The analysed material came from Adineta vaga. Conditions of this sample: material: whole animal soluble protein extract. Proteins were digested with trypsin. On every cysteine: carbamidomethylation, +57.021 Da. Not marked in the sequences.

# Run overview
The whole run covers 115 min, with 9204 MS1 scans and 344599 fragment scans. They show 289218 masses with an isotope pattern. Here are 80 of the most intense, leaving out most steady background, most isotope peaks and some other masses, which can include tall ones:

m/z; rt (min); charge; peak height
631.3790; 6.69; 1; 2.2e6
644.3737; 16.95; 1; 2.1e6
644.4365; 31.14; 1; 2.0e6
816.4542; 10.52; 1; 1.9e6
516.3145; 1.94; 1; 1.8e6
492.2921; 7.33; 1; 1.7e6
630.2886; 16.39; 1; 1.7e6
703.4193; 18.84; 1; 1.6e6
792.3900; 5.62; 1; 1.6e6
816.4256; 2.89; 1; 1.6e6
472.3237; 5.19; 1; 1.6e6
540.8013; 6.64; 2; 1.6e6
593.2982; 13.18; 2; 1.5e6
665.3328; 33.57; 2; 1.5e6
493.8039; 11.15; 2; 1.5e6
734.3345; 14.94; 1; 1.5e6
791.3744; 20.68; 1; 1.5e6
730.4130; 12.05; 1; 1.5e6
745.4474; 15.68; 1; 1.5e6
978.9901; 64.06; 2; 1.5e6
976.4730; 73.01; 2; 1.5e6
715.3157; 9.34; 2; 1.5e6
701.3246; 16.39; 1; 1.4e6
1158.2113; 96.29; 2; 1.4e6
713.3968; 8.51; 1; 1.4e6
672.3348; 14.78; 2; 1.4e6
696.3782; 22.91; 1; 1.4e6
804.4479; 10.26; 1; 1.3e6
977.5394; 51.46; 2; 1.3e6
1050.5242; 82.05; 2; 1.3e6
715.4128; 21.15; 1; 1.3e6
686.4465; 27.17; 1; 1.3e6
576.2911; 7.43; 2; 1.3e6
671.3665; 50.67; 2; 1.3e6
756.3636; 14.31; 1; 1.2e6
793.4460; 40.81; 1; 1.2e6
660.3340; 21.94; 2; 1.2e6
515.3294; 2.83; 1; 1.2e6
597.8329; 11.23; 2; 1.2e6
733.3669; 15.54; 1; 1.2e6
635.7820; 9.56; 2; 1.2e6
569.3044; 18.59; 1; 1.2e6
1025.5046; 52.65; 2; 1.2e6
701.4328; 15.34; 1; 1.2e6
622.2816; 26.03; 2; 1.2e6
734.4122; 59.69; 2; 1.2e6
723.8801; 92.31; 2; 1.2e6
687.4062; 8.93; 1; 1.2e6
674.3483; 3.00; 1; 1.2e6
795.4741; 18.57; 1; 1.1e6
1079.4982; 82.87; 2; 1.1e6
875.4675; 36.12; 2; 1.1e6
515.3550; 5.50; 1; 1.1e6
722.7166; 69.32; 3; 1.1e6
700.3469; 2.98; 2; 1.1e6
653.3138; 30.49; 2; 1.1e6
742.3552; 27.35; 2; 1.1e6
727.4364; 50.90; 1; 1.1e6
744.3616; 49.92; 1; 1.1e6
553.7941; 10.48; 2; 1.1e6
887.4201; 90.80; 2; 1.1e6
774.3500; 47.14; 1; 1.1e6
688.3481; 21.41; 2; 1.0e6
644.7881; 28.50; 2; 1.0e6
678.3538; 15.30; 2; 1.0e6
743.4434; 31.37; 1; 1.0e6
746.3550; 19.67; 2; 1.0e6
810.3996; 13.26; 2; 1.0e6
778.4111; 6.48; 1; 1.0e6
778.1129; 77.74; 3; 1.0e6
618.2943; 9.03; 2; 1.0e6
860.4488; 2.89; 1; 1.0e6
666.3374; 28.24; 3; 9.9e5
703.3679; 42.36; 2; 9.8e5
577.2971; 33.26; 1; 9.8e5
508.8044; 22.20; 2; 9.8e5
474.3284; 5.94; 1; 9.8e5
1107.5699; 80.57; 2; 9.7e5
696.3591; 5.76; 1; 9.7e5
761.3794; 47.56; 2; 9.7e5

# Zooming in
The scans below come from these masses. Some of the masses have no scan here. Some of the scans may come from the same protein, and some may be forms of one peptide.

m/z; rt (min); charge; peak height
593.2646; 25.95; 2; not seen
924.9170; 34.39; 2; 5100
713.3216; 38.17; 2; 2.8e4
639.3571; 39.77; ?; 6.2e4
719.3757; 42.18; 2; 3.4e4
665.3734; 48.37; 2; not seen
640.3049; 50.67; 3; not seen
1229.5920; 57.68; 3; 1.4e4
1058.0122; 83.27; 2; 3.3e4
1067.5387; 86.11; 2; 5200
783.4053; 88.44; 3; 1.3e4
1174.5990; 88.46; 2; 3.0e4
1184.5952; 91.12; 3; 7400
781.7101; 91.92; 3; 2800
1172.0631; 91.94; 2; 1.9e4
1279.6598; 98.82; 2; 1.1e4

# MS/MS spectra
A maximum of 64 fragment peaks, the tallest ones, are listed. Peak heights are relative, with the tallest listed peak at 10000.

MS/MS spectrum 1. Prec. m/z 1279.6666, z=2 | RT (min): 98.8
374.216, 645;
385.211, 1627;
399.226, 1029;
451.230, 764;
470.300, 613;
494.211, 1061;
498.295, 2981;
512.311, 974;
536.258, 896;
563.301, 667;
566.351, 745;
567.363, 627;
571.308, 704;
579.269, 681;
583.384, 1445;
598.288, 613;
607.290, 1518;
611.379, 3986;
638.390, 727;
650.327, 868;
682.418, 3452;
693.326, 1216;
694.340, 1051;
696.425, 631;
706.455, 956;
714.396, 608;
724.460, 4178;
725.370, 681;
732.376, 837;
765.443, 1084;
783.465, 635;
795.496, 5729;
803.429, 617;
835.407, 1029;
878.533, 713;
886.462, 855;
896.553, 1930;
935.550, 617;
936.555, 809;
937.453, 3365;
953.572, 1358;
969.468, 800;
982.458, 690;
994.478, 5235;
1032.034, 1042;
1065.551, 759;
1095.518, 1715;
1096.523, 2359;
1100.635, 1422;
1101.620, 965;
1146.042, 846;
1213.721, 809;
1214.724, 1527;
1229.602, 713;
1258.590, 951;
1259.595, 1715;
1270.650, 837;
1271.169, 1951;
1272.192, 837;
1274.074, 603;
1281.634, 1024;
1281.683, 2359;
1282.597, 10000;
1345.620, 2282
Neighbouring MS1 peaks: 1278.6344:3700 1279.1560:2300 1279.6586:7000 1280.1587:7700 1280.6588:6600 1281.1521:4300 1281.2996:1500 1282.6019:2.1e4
Identified fragments: 385.21 = IGDV internal, 399.23 = b4, 451.23 = y3, 470.30 = a5, 498.30 = b5, 583.38 = a6, 611.38 = b6, 693.33 = y5, 706.46 = b7-H2O, 724.46 = b7, 795.50 = b8, 878.53 = b9-H2O, 896.55 = b9, 935.55 = b10-H2O, 937.45 = y7, 953.57 = b10, 994.48 = y8, 1095.52 = y9, 1100.64 = b11, 1213.72 = b12, 1258.59 = y10, 1270.65 = prec-H2O²⁺, 1271.17 = prec-NH3²⁺, 1345.62 = y11
Putative IDs:
- LIGDVLLATGFLSYTGPFNQEFR - 99%

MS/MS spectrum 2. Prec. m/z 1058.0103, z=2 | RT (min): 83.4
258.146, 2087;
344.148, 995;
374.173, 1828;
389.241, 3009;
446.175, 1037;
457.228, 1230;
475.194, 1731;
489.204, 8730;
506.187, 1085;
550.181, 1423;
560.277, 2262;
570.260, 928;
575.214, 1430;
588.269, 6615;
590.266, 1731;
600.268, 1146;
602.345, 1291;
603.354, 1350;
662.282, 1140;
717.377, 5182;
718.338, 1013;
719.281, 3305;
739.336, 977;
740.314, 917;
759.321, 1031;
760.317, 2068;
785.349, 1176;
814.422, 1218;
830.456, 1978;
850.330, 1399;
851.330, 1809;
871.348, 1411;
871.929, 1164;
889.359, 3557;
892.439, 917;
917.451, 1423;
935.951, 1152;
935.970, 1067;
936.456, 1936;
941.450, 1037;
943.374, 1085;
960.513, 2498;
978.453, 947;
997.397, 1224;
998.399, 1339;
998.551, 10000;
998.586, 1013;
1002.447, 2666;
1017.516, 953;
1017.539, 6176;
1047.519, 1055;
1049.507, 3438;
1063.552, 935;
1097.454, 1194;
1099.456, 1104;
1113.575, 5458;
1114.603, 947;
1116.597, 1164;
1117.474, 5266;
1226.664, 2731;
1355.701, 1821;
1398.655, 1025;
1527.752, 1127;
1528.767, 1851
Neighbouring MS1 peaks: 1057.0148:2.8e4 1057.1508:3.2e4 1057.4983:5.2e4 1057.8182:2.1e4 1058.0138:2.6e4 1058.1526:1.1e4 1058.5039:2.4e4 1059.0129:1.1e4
Identified fragments: 258.15 = y2-H2O, 344.15 = EDV internal, 374.17 = b3, 389.24 = y3, 457.23 = IEDV internal, 489.20 = b4, 560.28 = a5, 570.26 = b5-H2O, 588.27 = b5, 602.35 = y5, 717.38 = y6, 760.32 = b7, 830.46 = y7, 871.35 = b8-H2O, 889.36 = b8, 935.95 = y17²⁺, 936.46 = y17²⁺ iso1, 998.55 = y9, 1002.45 = b9, 1049.51 = prec-NH3²⁺, 1099.46 = b10-H2O, 1113.58 = y10, 1117.47 = b10, 1226.66 = y11, 1355.70 = y12, 1398.66 = b13, 1527.75 = y14, 1528.77 = y14 iso1
Putative IDs:
- MIEDVGDELDPALDNVLEK - 99%

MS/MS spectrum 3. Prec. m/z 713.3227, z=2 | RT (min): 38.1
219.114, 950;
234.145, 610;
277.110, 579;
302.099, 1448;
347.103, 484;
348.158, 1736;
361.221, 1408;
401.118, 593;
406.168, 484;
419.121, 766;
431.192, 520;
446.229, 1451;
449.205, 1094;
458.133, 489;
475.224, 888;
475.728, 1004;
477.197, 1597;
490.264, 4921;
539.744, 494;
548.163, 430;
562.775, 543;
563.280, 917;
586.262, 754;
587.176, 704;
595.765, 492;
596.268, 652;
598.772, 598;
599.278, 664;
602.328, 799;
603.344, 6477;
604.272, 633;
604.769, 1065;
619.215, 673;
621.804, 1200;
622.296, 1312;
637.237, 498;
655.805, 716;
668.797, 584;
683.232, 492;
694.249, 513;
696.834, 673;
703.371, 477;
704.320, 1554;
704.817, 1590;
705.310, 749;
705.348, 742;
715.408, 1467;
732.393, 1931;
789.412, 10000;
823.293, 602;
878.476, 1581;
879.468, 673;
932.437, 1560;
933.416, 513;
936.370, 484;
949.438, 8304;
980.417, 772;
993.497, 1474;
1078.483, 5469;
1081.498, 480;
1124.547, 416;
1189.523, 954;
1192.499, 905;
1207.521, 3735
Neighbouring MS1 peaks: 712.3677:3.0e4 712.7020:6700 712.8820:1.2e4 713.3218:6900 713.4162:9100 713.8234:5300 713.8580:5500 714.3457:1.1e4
Identified fragments: 219.11 = b2, 347.10 = ECG internal, 348.16 = b3, 361.22 = y3, 419.12 = EEC internal, 449.21 = a4, 475.22 = y8²⁺, 475.73 = y8²⁺ iso1, 477.20 = b4, 490.26 = y4, 539.74 = y9²⁺, 595.77 = y10-NH3²⁺, 596.27 = y10-NH3²⁺ iso1, 603.34 = y5, 604.27 = y10²⁺, 619.22 = b5-H2O, 637.24 = b5, 668.80 = y11-H2O²⁺, 694.25 = b6, 704.32 = prec-H2O²⁺, 704.82 = prec-NH3²⁺, 732.39 = y6, 789.41 = y7, 823.29 = b7, 936.37 = b8, 949.44 = y8, 1078.48 = y9, 1189.52 = y10-H2O, 1207.52 = y10
Putative IDs:
- AFEECGEIESVR - 99%

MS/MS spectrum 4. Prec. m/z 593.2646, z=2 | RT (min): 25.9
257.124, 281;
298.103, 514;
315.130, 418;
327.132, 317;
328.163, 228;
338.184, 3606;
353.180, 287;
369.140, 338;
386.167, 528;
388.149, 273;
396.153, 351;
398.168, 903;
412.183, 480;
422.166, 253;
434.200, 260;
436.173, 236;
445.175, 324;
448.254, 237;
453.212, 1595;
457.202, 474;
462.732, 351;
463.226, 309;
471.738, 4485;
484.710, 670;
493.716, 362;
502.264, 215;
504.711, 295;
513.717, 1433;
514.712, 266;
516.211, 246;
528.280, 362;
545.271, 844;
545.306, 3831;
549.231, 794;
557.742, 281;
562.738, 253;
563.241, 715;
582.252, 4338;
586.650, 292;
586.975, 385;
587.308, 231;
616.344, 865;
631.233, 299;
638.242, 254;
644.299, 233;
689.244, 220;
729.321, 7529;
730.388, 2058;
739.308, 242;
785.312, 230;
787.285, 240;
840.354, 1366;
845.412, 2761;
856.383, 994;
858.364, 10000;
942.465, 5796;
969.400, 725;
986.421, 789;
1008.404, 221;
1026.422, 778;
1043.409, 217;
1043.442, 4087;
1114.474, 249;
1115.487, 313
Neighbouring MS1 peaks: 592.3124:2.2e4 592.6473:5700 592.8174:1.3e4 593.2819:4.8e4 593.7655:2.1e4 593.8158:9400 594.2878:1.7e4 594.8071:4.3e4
Identified fragments: 257.12 = AGQ internal, 315.13 = GQE internal, 328.16 = b4, 338.18 = y2, 386.17 = AGQE internal, 453.21 = y3, 457.20 = b5, 484.71 = y7-H2O²⁺, 493.72 = y7²⁺, 513.72 = y8-NH3²⁺, 549.23 = y9-NH3²⁺, 557.74 = y9²⁺, 582.25 = y4, 729.32 = y5, 840.35 = y6-H2O, 858.36 = y6, 969.40 = y7-NH3, 986.42 = y7, 1026.42 = y8-NH3, 1043.44 = y8, 1114.47 = y9, 1115.49 = y9 iso1
Putative IDs:
- AAGQEFEDYR - 99%

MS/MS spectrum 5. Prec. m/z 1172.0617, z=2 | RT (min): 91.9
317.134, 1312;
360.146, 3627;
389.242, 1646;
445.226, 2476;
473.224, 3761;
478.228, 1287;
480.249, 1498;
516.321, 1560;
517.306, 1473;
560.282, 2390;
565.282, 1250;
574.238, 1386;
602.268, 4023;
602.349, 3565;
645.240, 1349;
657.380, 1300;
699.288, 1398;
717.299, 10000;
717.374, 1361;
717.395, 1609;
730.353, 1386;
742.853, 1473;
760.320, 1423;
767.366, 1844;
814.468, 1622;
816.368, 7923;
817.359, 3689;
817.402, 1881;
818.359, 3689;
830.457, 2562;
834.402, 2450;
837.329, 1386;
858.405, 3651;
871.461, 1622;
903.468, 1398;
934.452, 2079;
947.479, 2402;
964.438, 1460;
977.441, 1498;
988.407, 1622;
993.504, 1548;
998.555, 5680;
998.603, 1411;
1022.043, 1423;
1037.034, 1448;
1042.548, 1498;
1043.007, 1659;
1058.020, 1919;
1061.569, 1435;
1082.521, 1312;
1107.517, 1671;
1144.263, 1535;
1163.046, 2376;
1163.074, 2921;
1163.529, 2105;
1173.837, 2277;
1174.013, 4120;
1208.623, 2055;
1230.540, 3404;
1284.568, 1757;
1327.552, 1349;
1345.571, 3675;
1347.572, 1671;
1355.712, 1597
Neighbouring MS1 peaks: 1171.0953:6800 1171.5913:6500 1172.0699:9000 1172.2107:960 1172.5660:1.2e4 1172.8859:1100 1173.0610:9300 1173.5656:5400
Relative to scan 2, this peptide measures about 228.10 Da heavier. Recurring here: scan 2's y3, y5, y6, y7, y9 and y12. Moved by the same mass: scan 2's b3 to 602.27 (b5 here), b4 to 717.30 (b6 here), b5 to 816.37 (b7 here), b7 to 988.41 (b9 here), b9 to 1230.54 (b11 here).
Identified fragments: 360.15 = b3, 389.24 = y3, 473.22 = b4, 602.27 = b5, 602.35 = y5, 699.29 = b6-H2O, 717.30 = b6, 717.37 = y6, 816.37 = b7, 830.46 = y7, 988.41 = b9, 998.56 = y9, 1058.02 = y19²⁺, 1163.05 = prec-H2O²⁺, 1163.53 = prec-NH3²⁺, 1230.54 = b11, 1327.55 = b12-H2O, 1345.57 = b12, 1355.71 = y12
Putative IDs:
- PMMIEDVGDELDPALDNVLEK - 99%

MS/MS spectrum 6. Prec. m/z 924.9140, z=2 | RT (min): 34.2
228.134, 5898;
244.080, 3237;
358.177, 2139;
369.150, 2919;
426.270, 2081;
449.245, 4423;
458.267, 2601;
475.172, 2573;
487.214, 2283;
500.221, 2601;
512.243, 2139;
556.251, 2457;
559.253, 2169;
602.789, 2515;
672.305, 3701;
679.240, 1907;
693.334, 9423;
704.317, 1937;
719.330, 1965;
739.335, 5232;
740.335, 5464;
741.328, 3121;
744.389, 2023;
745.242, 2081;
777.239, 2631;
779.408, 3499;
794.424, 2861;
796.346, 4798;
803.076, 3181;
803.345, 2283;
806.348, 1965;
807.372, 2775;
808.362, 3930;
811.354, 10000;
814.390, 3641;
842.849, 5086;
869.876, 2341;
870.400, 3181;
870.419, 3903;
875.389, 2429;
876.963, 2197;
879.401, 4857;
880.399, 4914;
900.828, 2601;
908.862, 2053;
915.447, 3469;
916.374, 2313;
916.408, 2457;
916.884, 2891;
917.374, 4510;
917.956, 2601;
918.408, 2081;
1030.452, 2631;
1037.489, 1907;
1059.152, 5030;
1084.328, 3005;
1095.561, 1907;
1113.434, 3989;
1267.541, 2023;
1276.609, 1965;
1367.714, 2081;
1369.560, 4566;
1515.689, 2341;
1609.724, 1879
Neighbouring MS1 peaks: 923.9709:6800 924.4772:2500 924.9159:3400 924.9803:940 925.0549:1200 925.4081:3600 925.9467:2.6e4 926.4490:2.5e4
Identified fragments: 228.13 = b2, 739.34 = y7, 811.35 = y16²⁺, 875.39 = y17²⁺, 916.41 = prec-NH3²⁺, 1369.56 = b14-H2O
Putative IDs:
- VQYGTGCSASVGYGTGER - 60%
- something unlisted - 40%

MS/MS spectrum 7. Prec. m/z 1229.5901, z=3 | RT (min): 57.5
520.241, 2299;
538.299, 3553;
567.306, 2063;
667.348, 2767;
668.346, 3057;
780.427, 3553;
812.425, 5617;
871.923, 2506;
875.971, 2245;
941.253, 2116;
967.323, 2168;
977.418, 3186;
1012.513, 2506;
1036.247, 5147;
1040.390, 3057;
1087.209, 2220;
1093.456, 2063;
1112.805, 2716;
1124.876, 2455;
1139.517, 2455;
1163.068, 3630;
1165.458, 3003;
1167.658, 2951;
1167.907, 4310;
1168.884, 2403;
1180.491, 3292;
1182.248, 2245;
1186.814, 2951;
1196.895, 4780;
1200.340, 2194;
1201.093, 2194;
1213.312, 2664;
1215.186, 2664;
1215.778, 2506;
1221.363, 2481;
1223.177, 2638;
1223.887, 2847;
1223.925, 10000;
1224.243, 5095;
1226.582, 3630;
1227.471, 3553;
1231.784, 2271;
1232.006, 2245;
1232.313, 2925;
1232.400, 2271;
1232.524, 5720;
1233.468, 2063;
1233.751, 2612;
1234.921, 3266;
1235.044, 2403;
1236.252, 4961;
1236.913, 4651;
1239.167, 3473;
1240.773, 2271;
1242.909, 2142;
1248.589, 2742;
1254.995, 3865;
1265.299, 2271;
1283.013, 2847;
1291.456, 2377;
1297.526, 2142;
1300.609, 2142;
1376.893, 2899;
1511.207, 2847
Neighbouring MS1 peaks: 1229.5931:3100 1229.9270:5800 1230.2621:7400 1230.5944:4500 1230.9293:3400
Identified fragments: no ion series assigned
Putative IDs: unidentified

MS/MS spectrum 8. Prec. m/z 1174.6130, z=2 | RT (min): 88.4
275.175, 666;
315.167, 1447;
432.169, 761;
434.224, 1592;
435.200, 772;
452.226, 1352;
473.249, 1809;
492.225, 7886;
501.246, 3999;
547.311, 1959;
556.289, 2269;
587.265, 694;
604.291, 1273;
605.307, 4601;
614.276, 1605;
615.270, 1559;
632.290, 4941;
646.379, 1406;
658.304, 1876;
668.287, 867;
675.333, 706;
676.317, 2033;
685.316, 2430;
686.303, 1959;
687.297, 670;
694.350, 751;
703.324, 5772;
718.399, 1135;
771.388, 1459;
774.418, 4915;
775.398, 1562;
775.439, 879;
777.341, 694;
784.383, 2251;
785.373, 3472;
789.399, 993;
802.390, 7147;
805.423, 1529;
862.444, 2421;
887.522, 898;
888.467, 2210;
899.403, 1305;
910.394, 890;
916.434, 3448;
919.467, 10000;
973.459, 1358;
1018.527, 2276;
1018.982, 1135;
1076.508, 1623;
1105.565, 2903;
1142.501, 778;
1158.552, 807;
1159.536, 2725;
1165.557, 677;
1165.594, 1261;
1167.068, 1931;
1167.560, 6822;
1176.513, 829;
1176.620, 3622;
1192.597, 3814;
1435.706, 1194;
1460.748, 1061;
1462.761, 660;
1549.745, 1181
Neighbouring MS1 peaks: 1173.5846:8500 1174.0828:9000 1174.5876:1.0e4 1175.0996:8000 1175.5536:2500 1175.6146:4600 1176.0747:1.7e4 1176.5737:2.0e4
Identified fragments: 434.22 = y4, 547.31 = y5, 646.38 = y6, 658.30 = b7-H2O, 676.32 = b7, 771.39 = b8-H2O, 789.40 = b8, 887.52 = y8, 888.47 = b9, 1165.59 = prec-H2O²⁺, 1460.75 = y13
Putative IDs:
- LTSTEGSLVEDESLIQVLADTK - 90%

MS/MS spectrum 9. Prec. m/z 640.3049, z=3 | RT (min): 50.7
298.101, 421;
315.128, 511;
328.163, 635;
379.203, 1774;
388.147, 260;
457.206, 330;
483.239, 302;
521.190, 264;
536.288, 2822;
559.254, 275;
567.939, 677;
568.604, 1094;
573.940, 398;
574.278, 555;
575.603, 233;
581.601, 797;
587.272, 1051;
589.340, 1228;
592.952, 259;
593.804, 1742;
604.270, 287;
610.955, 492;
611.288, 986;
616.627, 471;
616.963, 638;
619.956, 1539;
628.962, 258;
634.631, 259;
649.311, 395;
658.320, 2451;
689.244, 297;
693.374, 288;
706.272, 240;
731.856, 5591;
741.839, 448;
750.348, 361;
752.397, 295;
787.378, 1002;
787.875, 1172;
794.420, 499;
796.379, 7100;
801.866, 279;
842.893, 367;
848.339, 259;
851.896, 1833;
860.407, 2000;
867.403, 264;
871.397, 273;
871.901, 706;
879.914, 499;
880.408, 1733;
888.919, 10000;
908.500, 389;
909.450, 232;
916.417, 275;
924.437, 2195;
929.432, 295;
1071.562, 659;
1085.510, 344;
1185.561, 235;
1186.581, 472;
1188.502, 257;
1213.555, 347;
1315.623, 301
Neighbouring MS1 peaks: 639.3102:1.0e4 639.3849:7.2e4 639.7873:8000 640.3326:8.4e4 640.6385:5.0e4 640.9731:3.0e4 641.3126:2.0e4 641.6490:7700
Relative to scan 4, the neutral mass is about 733.38 Da heavier. Shared peaks include scan 4's b4 and b5. Shifted by that mass, divided by the ion's charge: that scan's y2 to 1071.56 (y8 here), y3 to 1186.58 (y9 here), y4 to 1315.62 (y10 here), y7²⁺ to 860.41 (y13²⁺ here), y9²⁺ to 924.44 (y15²⁺ here).
Identified fragments: 315.13 = GQE internal, 328.16 = b4, 379.20 = y3, 457.21 = b5, 483.24 = YRY internal, 521.19 = EFED internal, 536.29 = y8²⁺, 573.94 = y13³⁺, 574.28 = y13³⁺ iso1, 589.34 = y5, 592.95 = y14³⁺, 593.80 = y9²⁺, 604.27 = b6, 616.63 = y15³⁺, 616.96 = y15³⁺ iso1, 634.63 = prec-NH3³⁺, 649.31 = y10-H2O²⁺, 658.32 = y10²⁺, 731.86 = y11²⁺, 752.40 = y6, 787.38 = y12-H2O²⁺, 787.88 = y12-NH3²⁺, 796.38 = y12²⁺, 848.34 = b8, 851.90 = y13-NH3²⁺, 860.41 = y13²⁺, 879.91 = y14-H2O²⁺, 880.41 = y14-NH3²⁺, 888.92 = y14²⁺, 908.50 = y7, 924.44 = y15²⁺, 1071.56 = y8, 1186.58 = y9, 1315.62 = y10
Putative IDs:
- AAGQEFEDYRYPITMK - 99%

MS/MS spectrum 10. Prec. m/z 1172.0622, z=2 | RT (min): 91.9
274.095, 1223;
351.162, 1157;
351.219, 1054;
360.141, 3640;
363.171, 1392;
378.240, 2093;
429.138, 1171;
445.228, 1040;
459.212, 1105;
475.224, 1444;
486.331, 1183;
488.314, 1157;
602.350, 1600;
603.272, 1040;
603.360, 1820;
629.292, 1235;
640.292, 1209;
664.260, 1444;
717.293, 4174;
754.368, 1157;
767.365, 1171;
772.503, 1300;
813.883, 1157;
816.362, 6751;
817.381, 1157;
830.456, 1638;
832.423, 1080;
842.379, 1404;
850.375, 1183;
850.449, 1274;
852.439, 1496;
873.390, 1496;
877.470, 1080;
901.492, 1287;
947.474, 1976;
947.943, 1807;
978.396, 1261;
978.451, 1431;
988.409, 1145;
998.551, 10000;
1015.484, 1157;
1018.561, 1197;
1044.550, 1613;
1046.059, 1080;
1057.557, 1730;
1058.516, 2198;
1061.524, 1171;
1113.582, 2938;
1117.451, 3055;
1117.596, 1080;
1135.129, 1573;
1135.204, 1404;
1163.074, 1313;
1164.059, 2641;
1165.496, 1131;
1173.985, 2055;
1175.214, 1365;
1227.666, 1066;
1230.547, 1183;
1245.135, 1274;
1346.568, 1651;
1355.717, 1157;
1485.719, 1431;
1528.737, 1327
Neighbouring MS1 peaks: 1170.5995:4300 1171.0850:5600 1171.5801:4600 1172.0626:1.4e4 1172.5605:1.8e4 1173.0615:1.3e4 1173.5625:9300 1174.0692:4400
Same precursor as scan 5 and at about the same time. Recurring here: scan 5's b6, b7, b9, b11, y5, y7, y9 and y12.
Identified fragments: 360.14 = b3, 488.31 = y4, 602.35 = y5, 717.29 = b6, 816.36 = b7, 830.46 = y7, 873.39 = b8, 901.49 = y8, 988.41 = b9, 998.55 = y9, 1113.58 = y10, 1117.45 = b10, 1230.55 = b11, 1355.72 = y12
Putative IDs:
- PMMIEDVGDELDPALDNVLEK - 99%

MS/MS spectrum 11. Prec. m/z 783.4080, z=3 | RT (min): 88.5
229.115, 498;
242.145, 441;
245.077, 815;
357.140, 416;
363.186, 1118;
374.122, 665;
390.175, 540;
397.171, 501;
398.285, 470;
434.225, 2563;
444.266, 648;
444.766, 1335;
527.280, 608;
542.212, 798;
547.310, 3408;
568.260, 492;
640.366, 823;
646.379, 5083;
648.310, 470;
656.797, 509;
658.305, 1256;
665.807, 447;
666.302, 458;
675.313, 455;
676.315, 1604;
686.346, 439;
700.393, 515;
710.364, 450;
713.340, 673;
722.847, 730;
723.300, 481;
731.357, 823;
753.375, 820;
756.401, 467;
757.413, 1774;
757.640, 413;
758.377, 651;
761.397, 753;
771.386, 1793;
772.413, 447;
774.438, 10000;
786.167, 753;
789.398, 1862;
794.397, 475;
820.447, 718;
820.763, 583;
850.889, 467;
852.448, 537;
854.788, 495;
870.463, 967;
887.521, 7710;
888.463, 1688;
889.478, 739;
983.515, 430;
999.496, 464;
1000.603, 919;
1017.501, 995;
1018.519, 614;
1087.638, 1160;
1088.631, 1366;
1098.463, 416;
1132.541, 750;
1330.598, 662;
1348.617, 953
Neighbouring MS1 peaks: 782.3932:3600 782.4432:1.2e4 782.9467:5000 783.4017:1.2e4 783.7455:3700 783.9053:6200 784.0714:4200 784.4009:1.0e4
The same neutral mass as scan 8, in a different charge state and at about the same time. The peaks in common include scan 8's b7, b8, b9, y4, y5, y6 and y8.
Identified fragments: 245.08 = ED internal, 363.19 = y3, 374.12 = EDE internal, 434.23 = y4, 444.27 = y8²⁺, 547.31 = y5, 646.38 = y6, 658.31 = b7-H2O, 676.32 = b7, 757.41 = y7-NH3, 771.39 = b8-H2O, 774.44 = y7, 789.40 = b8, 870.46 = b9-H2O, 887.52 = y8, 888.46 = b9, 999.50 = b10-H2O, 1000.60 = y9, 1017.50 = b10, 1087.64 = y10, 1132.54 = b11, 1330.60 = b13-H2O, 1348.62 = b13
Putative IDs:
- LTSTEGSLVEDESLIQVLADTK - 99%

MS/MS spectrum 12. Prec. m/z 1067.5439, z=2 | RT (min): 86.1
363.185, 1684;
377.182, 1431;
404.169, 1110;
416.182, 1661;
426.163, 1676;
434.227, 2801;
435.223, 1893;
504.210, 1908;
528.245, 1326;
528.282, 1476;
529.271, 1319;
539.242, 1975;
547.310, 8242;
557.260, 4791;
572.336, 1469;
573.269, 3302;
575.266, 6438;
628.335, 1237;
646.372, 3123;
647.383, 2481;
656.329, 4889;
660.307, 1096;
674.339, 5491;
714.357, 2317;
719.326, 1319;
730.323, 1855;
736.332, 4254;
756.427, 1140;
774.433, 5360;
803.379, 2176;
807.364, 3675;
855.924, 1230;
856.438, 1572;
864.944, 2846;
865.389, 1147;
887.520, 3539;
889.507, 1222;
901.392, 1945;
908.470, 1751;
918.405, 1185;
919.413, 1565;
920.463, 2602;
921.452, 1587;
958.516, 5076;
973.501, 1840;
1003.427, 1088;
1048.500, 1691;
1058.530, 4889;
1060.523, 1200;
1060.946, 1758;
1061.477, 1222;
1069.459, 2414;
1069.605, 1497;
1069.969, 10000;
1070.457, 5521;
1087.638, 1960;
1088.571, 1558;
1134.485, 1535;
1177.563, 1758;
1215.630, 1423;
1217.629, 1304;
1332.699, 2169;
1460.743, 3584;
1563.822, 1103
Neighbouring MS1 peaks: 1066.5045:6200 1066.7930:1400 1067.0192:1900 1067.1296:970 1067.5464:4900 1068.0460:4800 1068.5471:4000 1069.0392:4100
Against scan 11, the neutral mass is about 214.13 Da lighter. Shared peaks include scan 11's y3, y4, y5, y6, y7, y8 and y10. Moved by the same mass: scan 11's b8 to 575.27 (b6 here), b9 to 674.34 (b7 here), b10 to 803.38 (b8 here), b11 to 918.41 (b9 here), b13 to 1134.49 (b11 here).
Identified fragments: 363.19 = y3, 434.23 = y4, 547.31 = y5, 557.26 = b6-H2O, 575.27 = b6, 646.37 = y6, 656.33 = b7-H2O, 674.34 = b7, 756.43 = y7-H2O, 774.43 = y7, 803.38 = b8, 887.52 = y8, 918.41 = b9, 973.50 = y18²⁺, 1058.53 = prec-H2O²⁺, 1069.61 = y10-H2O, 1087.64 = y10, 1134.49 = b11, 1460.74 = y13
Putative IDs:
- STEGSLVEDESLIQVLADTK - 99%

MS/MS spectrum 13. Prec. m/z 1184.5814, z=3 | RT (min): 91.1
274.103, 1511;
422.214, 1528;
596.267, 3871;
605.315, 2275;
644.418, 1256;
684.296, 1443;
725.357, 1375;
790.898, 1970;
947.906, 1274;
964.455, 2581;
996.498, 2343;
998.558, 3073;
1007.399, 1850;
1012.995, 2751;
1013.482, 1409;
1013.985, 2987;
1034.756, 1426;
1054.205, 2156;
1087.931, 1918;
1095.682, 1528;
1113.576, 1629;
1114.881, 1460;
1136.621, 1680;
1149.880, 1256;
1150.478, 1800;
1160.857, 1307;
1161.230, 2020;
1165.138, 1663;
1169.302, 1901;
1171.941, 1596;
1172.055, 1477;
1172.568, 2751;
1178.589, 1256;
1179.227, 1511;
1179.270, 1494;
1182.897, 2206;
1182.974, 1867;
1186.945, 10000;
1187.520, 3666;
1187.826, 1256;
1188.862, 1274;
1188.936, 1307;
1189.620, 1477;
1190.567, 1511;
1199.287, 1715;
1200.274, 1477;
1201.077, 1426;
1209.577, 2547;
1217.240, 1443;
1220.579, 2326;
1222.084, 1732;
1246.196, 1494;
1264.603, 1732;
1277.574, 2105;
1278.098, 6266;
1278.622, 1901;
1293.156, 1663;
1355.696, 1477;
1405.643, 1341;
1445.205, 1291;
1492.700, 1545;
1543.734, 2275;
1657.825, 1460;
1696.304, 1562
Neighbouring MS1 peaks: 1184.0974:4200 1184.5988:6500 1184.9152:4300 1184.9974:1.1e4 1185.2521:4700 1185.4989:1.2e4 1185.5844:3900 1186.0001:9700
Identified fragments: 596.27 = b5, 605.32 = y11-NH3²⁺, 998.56 = y9, 1013.00 = b18²⁺, 1113.58 = y10, 1178.59 = prec-H2O³⁺, 1277.57 = b23²⁺, 1278.10 = y23-NH3²⁺, 1355.70 = y12
Putative IDs:
- THLEDALSLGRPMM[Oxidation]IEDVGDELDPALDNVLEK - 35%
- THLEDALSLGRPM[Oxidation]MIEDVGDELDPALDNVLEK - 25%
- something unlisted - 40%

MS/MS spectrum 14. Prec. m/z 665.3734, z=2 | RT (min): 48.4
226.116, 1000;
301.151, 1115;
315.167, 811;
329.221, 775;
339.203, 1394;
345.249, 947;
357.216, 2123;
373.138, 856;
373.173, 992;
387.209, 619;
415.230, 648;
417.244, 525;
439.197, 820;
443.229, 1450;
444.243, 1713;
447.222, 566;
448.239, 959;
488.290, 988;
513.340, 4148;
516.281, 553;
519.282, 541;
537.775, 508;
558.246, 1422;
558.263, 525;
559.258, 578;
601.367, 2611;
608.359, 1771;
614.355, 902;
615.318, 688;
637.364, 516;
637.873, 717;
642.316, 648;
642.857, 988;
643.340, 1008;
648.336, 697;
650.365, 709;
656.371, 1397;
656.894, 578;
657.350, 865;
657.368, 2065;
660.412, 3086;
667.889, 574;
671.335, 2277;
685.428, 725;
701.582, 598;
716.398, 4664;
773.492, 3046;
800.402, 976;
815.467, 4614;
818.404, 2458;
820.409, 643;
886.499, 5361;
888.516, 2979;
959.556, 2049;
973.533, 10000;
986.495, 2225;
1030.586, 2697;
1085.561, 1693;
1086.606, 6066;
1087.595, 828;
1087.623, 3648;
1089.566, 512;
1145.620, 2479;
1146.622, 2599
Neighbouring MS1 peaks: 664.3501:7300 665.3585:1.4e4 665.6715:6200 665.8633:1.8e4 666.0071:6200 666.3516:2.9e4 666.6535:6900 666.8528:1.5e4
Identified fragments: 226.12 = b2-H2O, 329.22 = a3, 339.20 = b3-H2O, 357.22 = b3, 373.17 = SAVD internal, 417.24 = y3, 444.24 = b4, 488.29 = y4, 601.37 = y5, 614.36 = b6, 656.37 = prec-H2O²⁺, 716.40 = y6, 815.47 = y7, 886.50 = y8, 973.53 = y9, 1086.61 = y10
Putative IDs:
- DKLSAVDIAEIR - 99%
Another precursor seems to contribute: GKDAADLFPAVVK (2+, m/z 665.87): 301.15 = b3, 345.25 = y3, 443.23 = b5, 513.34 = y5, 660.41 = y6, 671.34 = b7, 773.49 = y7, 818.40 = b8, 888.52 = y8, 959.56 = y9, 986.50 = b10, 1085.56 = b11, 1145.62 = y11

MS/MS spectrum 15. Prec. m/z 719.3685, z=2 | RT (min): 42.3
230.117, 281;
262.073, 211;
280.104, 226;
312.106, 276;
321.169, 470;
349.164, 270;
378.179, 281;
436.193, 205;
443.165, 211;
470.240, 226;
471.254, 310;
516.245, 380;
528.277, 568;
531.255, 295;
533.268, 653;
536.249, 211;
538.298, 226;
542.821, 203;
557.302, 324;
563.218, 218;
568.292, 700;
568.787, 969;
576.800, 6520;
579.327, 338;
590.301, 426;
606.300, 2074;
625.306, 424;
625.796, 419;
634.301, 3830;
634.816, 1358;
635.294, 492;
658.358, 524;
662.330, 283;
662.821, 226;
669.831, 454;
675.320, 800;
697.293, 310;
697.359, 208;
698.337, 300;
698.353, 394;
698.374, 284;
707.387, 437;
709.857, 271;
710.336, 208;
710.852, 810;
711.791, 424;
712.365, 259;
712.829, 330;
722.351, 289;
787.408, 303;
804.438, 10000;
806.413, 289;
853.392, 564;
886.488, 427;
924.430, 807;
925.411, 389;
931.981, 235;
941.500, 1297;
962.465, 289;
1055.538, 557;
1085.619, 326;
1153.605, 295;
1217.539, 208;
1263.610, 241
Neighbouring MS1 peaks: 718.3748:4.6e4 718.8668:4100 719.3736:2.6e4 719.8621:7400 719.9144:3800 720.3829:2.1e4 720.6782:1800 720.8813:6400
Identified fragments: no ion series assigned
Putative IDs: not identified

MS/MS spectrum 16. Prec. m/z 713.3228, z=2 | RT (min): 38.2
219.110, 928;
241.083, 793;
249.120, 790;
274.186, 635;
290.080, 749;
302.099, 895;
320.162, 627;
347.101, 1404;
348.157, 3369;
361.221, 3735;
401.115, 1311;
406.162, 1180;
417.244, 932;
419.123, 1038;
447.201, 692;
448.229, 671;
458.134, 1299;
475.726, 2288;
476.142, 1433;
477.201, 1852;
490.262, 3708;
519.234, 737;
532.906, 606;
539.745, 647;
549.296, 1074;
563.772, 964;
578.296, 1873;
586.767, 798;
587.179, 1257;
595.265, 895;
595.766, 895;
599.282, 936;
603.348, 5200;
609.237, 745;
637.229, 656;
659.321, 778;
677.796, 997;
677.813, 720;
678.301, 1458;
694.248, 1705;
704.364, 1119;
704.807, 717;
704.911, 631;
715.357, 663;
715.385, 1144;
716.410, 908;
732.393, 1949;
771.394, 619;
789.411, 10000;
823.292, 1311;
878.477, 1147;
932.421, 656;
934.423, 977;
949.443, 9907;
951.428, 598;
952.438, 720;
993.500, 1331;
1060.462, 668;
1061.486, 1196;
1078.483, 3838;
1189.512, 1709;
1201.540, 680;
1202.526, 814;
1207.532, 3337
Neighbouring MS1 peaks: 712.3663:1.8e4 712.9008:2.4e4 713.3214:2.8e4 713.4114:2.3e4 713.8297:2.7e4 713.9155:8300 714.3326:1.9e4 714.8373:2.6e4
The same precursor as scan 3 and at about the same time. Recurring here: scan 3's y4, y5, y6, y7, y8, y9, y9²⁺ and y10.
Identified fragments: 219.11 = b2, 274.19 = y2, 290.08 = EC internal, 320.16 = a3, 347.10 = ECG internal, 348.16 = b3, 361.22 = y3, 401.12 = EEC-H2O internal, 406.16 = FEE internal, 419.12 = EEC internal, 476.14 = EECG internal, 477.20 = b4, 490.26 = y4, 539.75 = y9²⁺, 595.27 = y10-H2O²⁺, 595.77 = y10-H2O²⁺ iso1, 603.35 = y5, 609.24 = a5, 637.23 = b5, 677.80 = y11²⁺, 678.30 = y11²⁺ iso1, 694.25 = b6, 704.81 = prec-NH3²⁺, 715.36 = y6-NH3, 732.39 = y6, 771.39 = y7-H2O, 789.41 = y7, 823.29 = b7, 932.42 = y8-NH3, 949.44 = y8, 1060.46 = y9-H2O, 1078.48 = y9, 1189.51 = y10-H2O, 1207.53 = y10
Putative IDs:
- AFEECGEIESVR - 99%

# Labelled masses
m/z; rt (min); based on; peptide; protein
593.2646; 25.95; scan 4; AAGQEFEDYR; Uncharacterized protein (A0A819H844)
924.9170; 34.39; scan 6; VQYGTGCSASVGYGTGER (uncertain); Metalloendopeptidase (A0A813ZU66), if the peptide is right
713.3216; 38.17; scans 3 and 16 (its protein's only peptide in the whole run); AFEECGEIESVR; RRM domain-containing protein (A0A815MH66) (rests on one peptide)
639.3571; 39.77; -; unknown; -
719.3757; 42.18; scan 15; unknown; -
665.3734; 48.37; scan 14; DKLSAVDIAEIR; Metalloendopeptidase (A0A813ZU66)
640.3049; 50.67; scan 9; AAGQEFEDYRYPITMK; Uncharacterized protein (A0A819H844)
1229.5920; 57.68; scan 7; unknown; -
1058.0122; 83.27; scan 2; MIEDVGDELDPALDNVLEK; Uncharacterized protein (A0A816D998)
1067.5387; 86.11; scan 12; STEGSLVEDESLIQVLADTK; Uncharacterized protein (A0A816D998)
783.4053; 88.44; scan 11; LTSTEGSLVEDESLIQVLADTK; Uncharacterized protein (A0A816D998)
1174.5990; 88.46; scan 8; LTSTEGSLVEDESLIQVLADTK; Uncharacterized protein (A0A816D998)
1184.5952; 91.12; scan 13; THLEDALSLGRPMM[Oxidation]IEDVGDELDPALDNVLEK (only a guess); Uncharacterized protein (A0A816D998), if the peptide is right
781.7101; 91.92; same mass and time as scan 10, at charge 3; PMMIEDVGDELDPALDNVLEK; Uncharacterized protein (A0A816D998)
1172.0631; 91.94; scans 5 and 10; PMMIEDVGDELDPALDNVLEK; Uncharacterized protein (A0A816D998)
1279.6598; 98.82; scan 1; LIGDVLLATGFLSYTGPFNQEFR; Uncharacterized protein (A0A816D998)

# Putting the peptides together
- Scans 1, 2, 5, 8, 10, 11 and 12: 5 peptides of Uncharacterized protein (XAT740_LOCUS52032, A0A816D998, Adineta ricciae). These scans cover residues 1176-1198, 1305-1325 and 1427-1448 of its 1537 residues. Scan 13 may belong here too.
- Scans 4 and 9: 2 peptides of Uncharacterized protein (KXQ929_LOCUS22311, A0A819H844, Adineta steineri). These scans cover residues 540-555 of its 727 residues.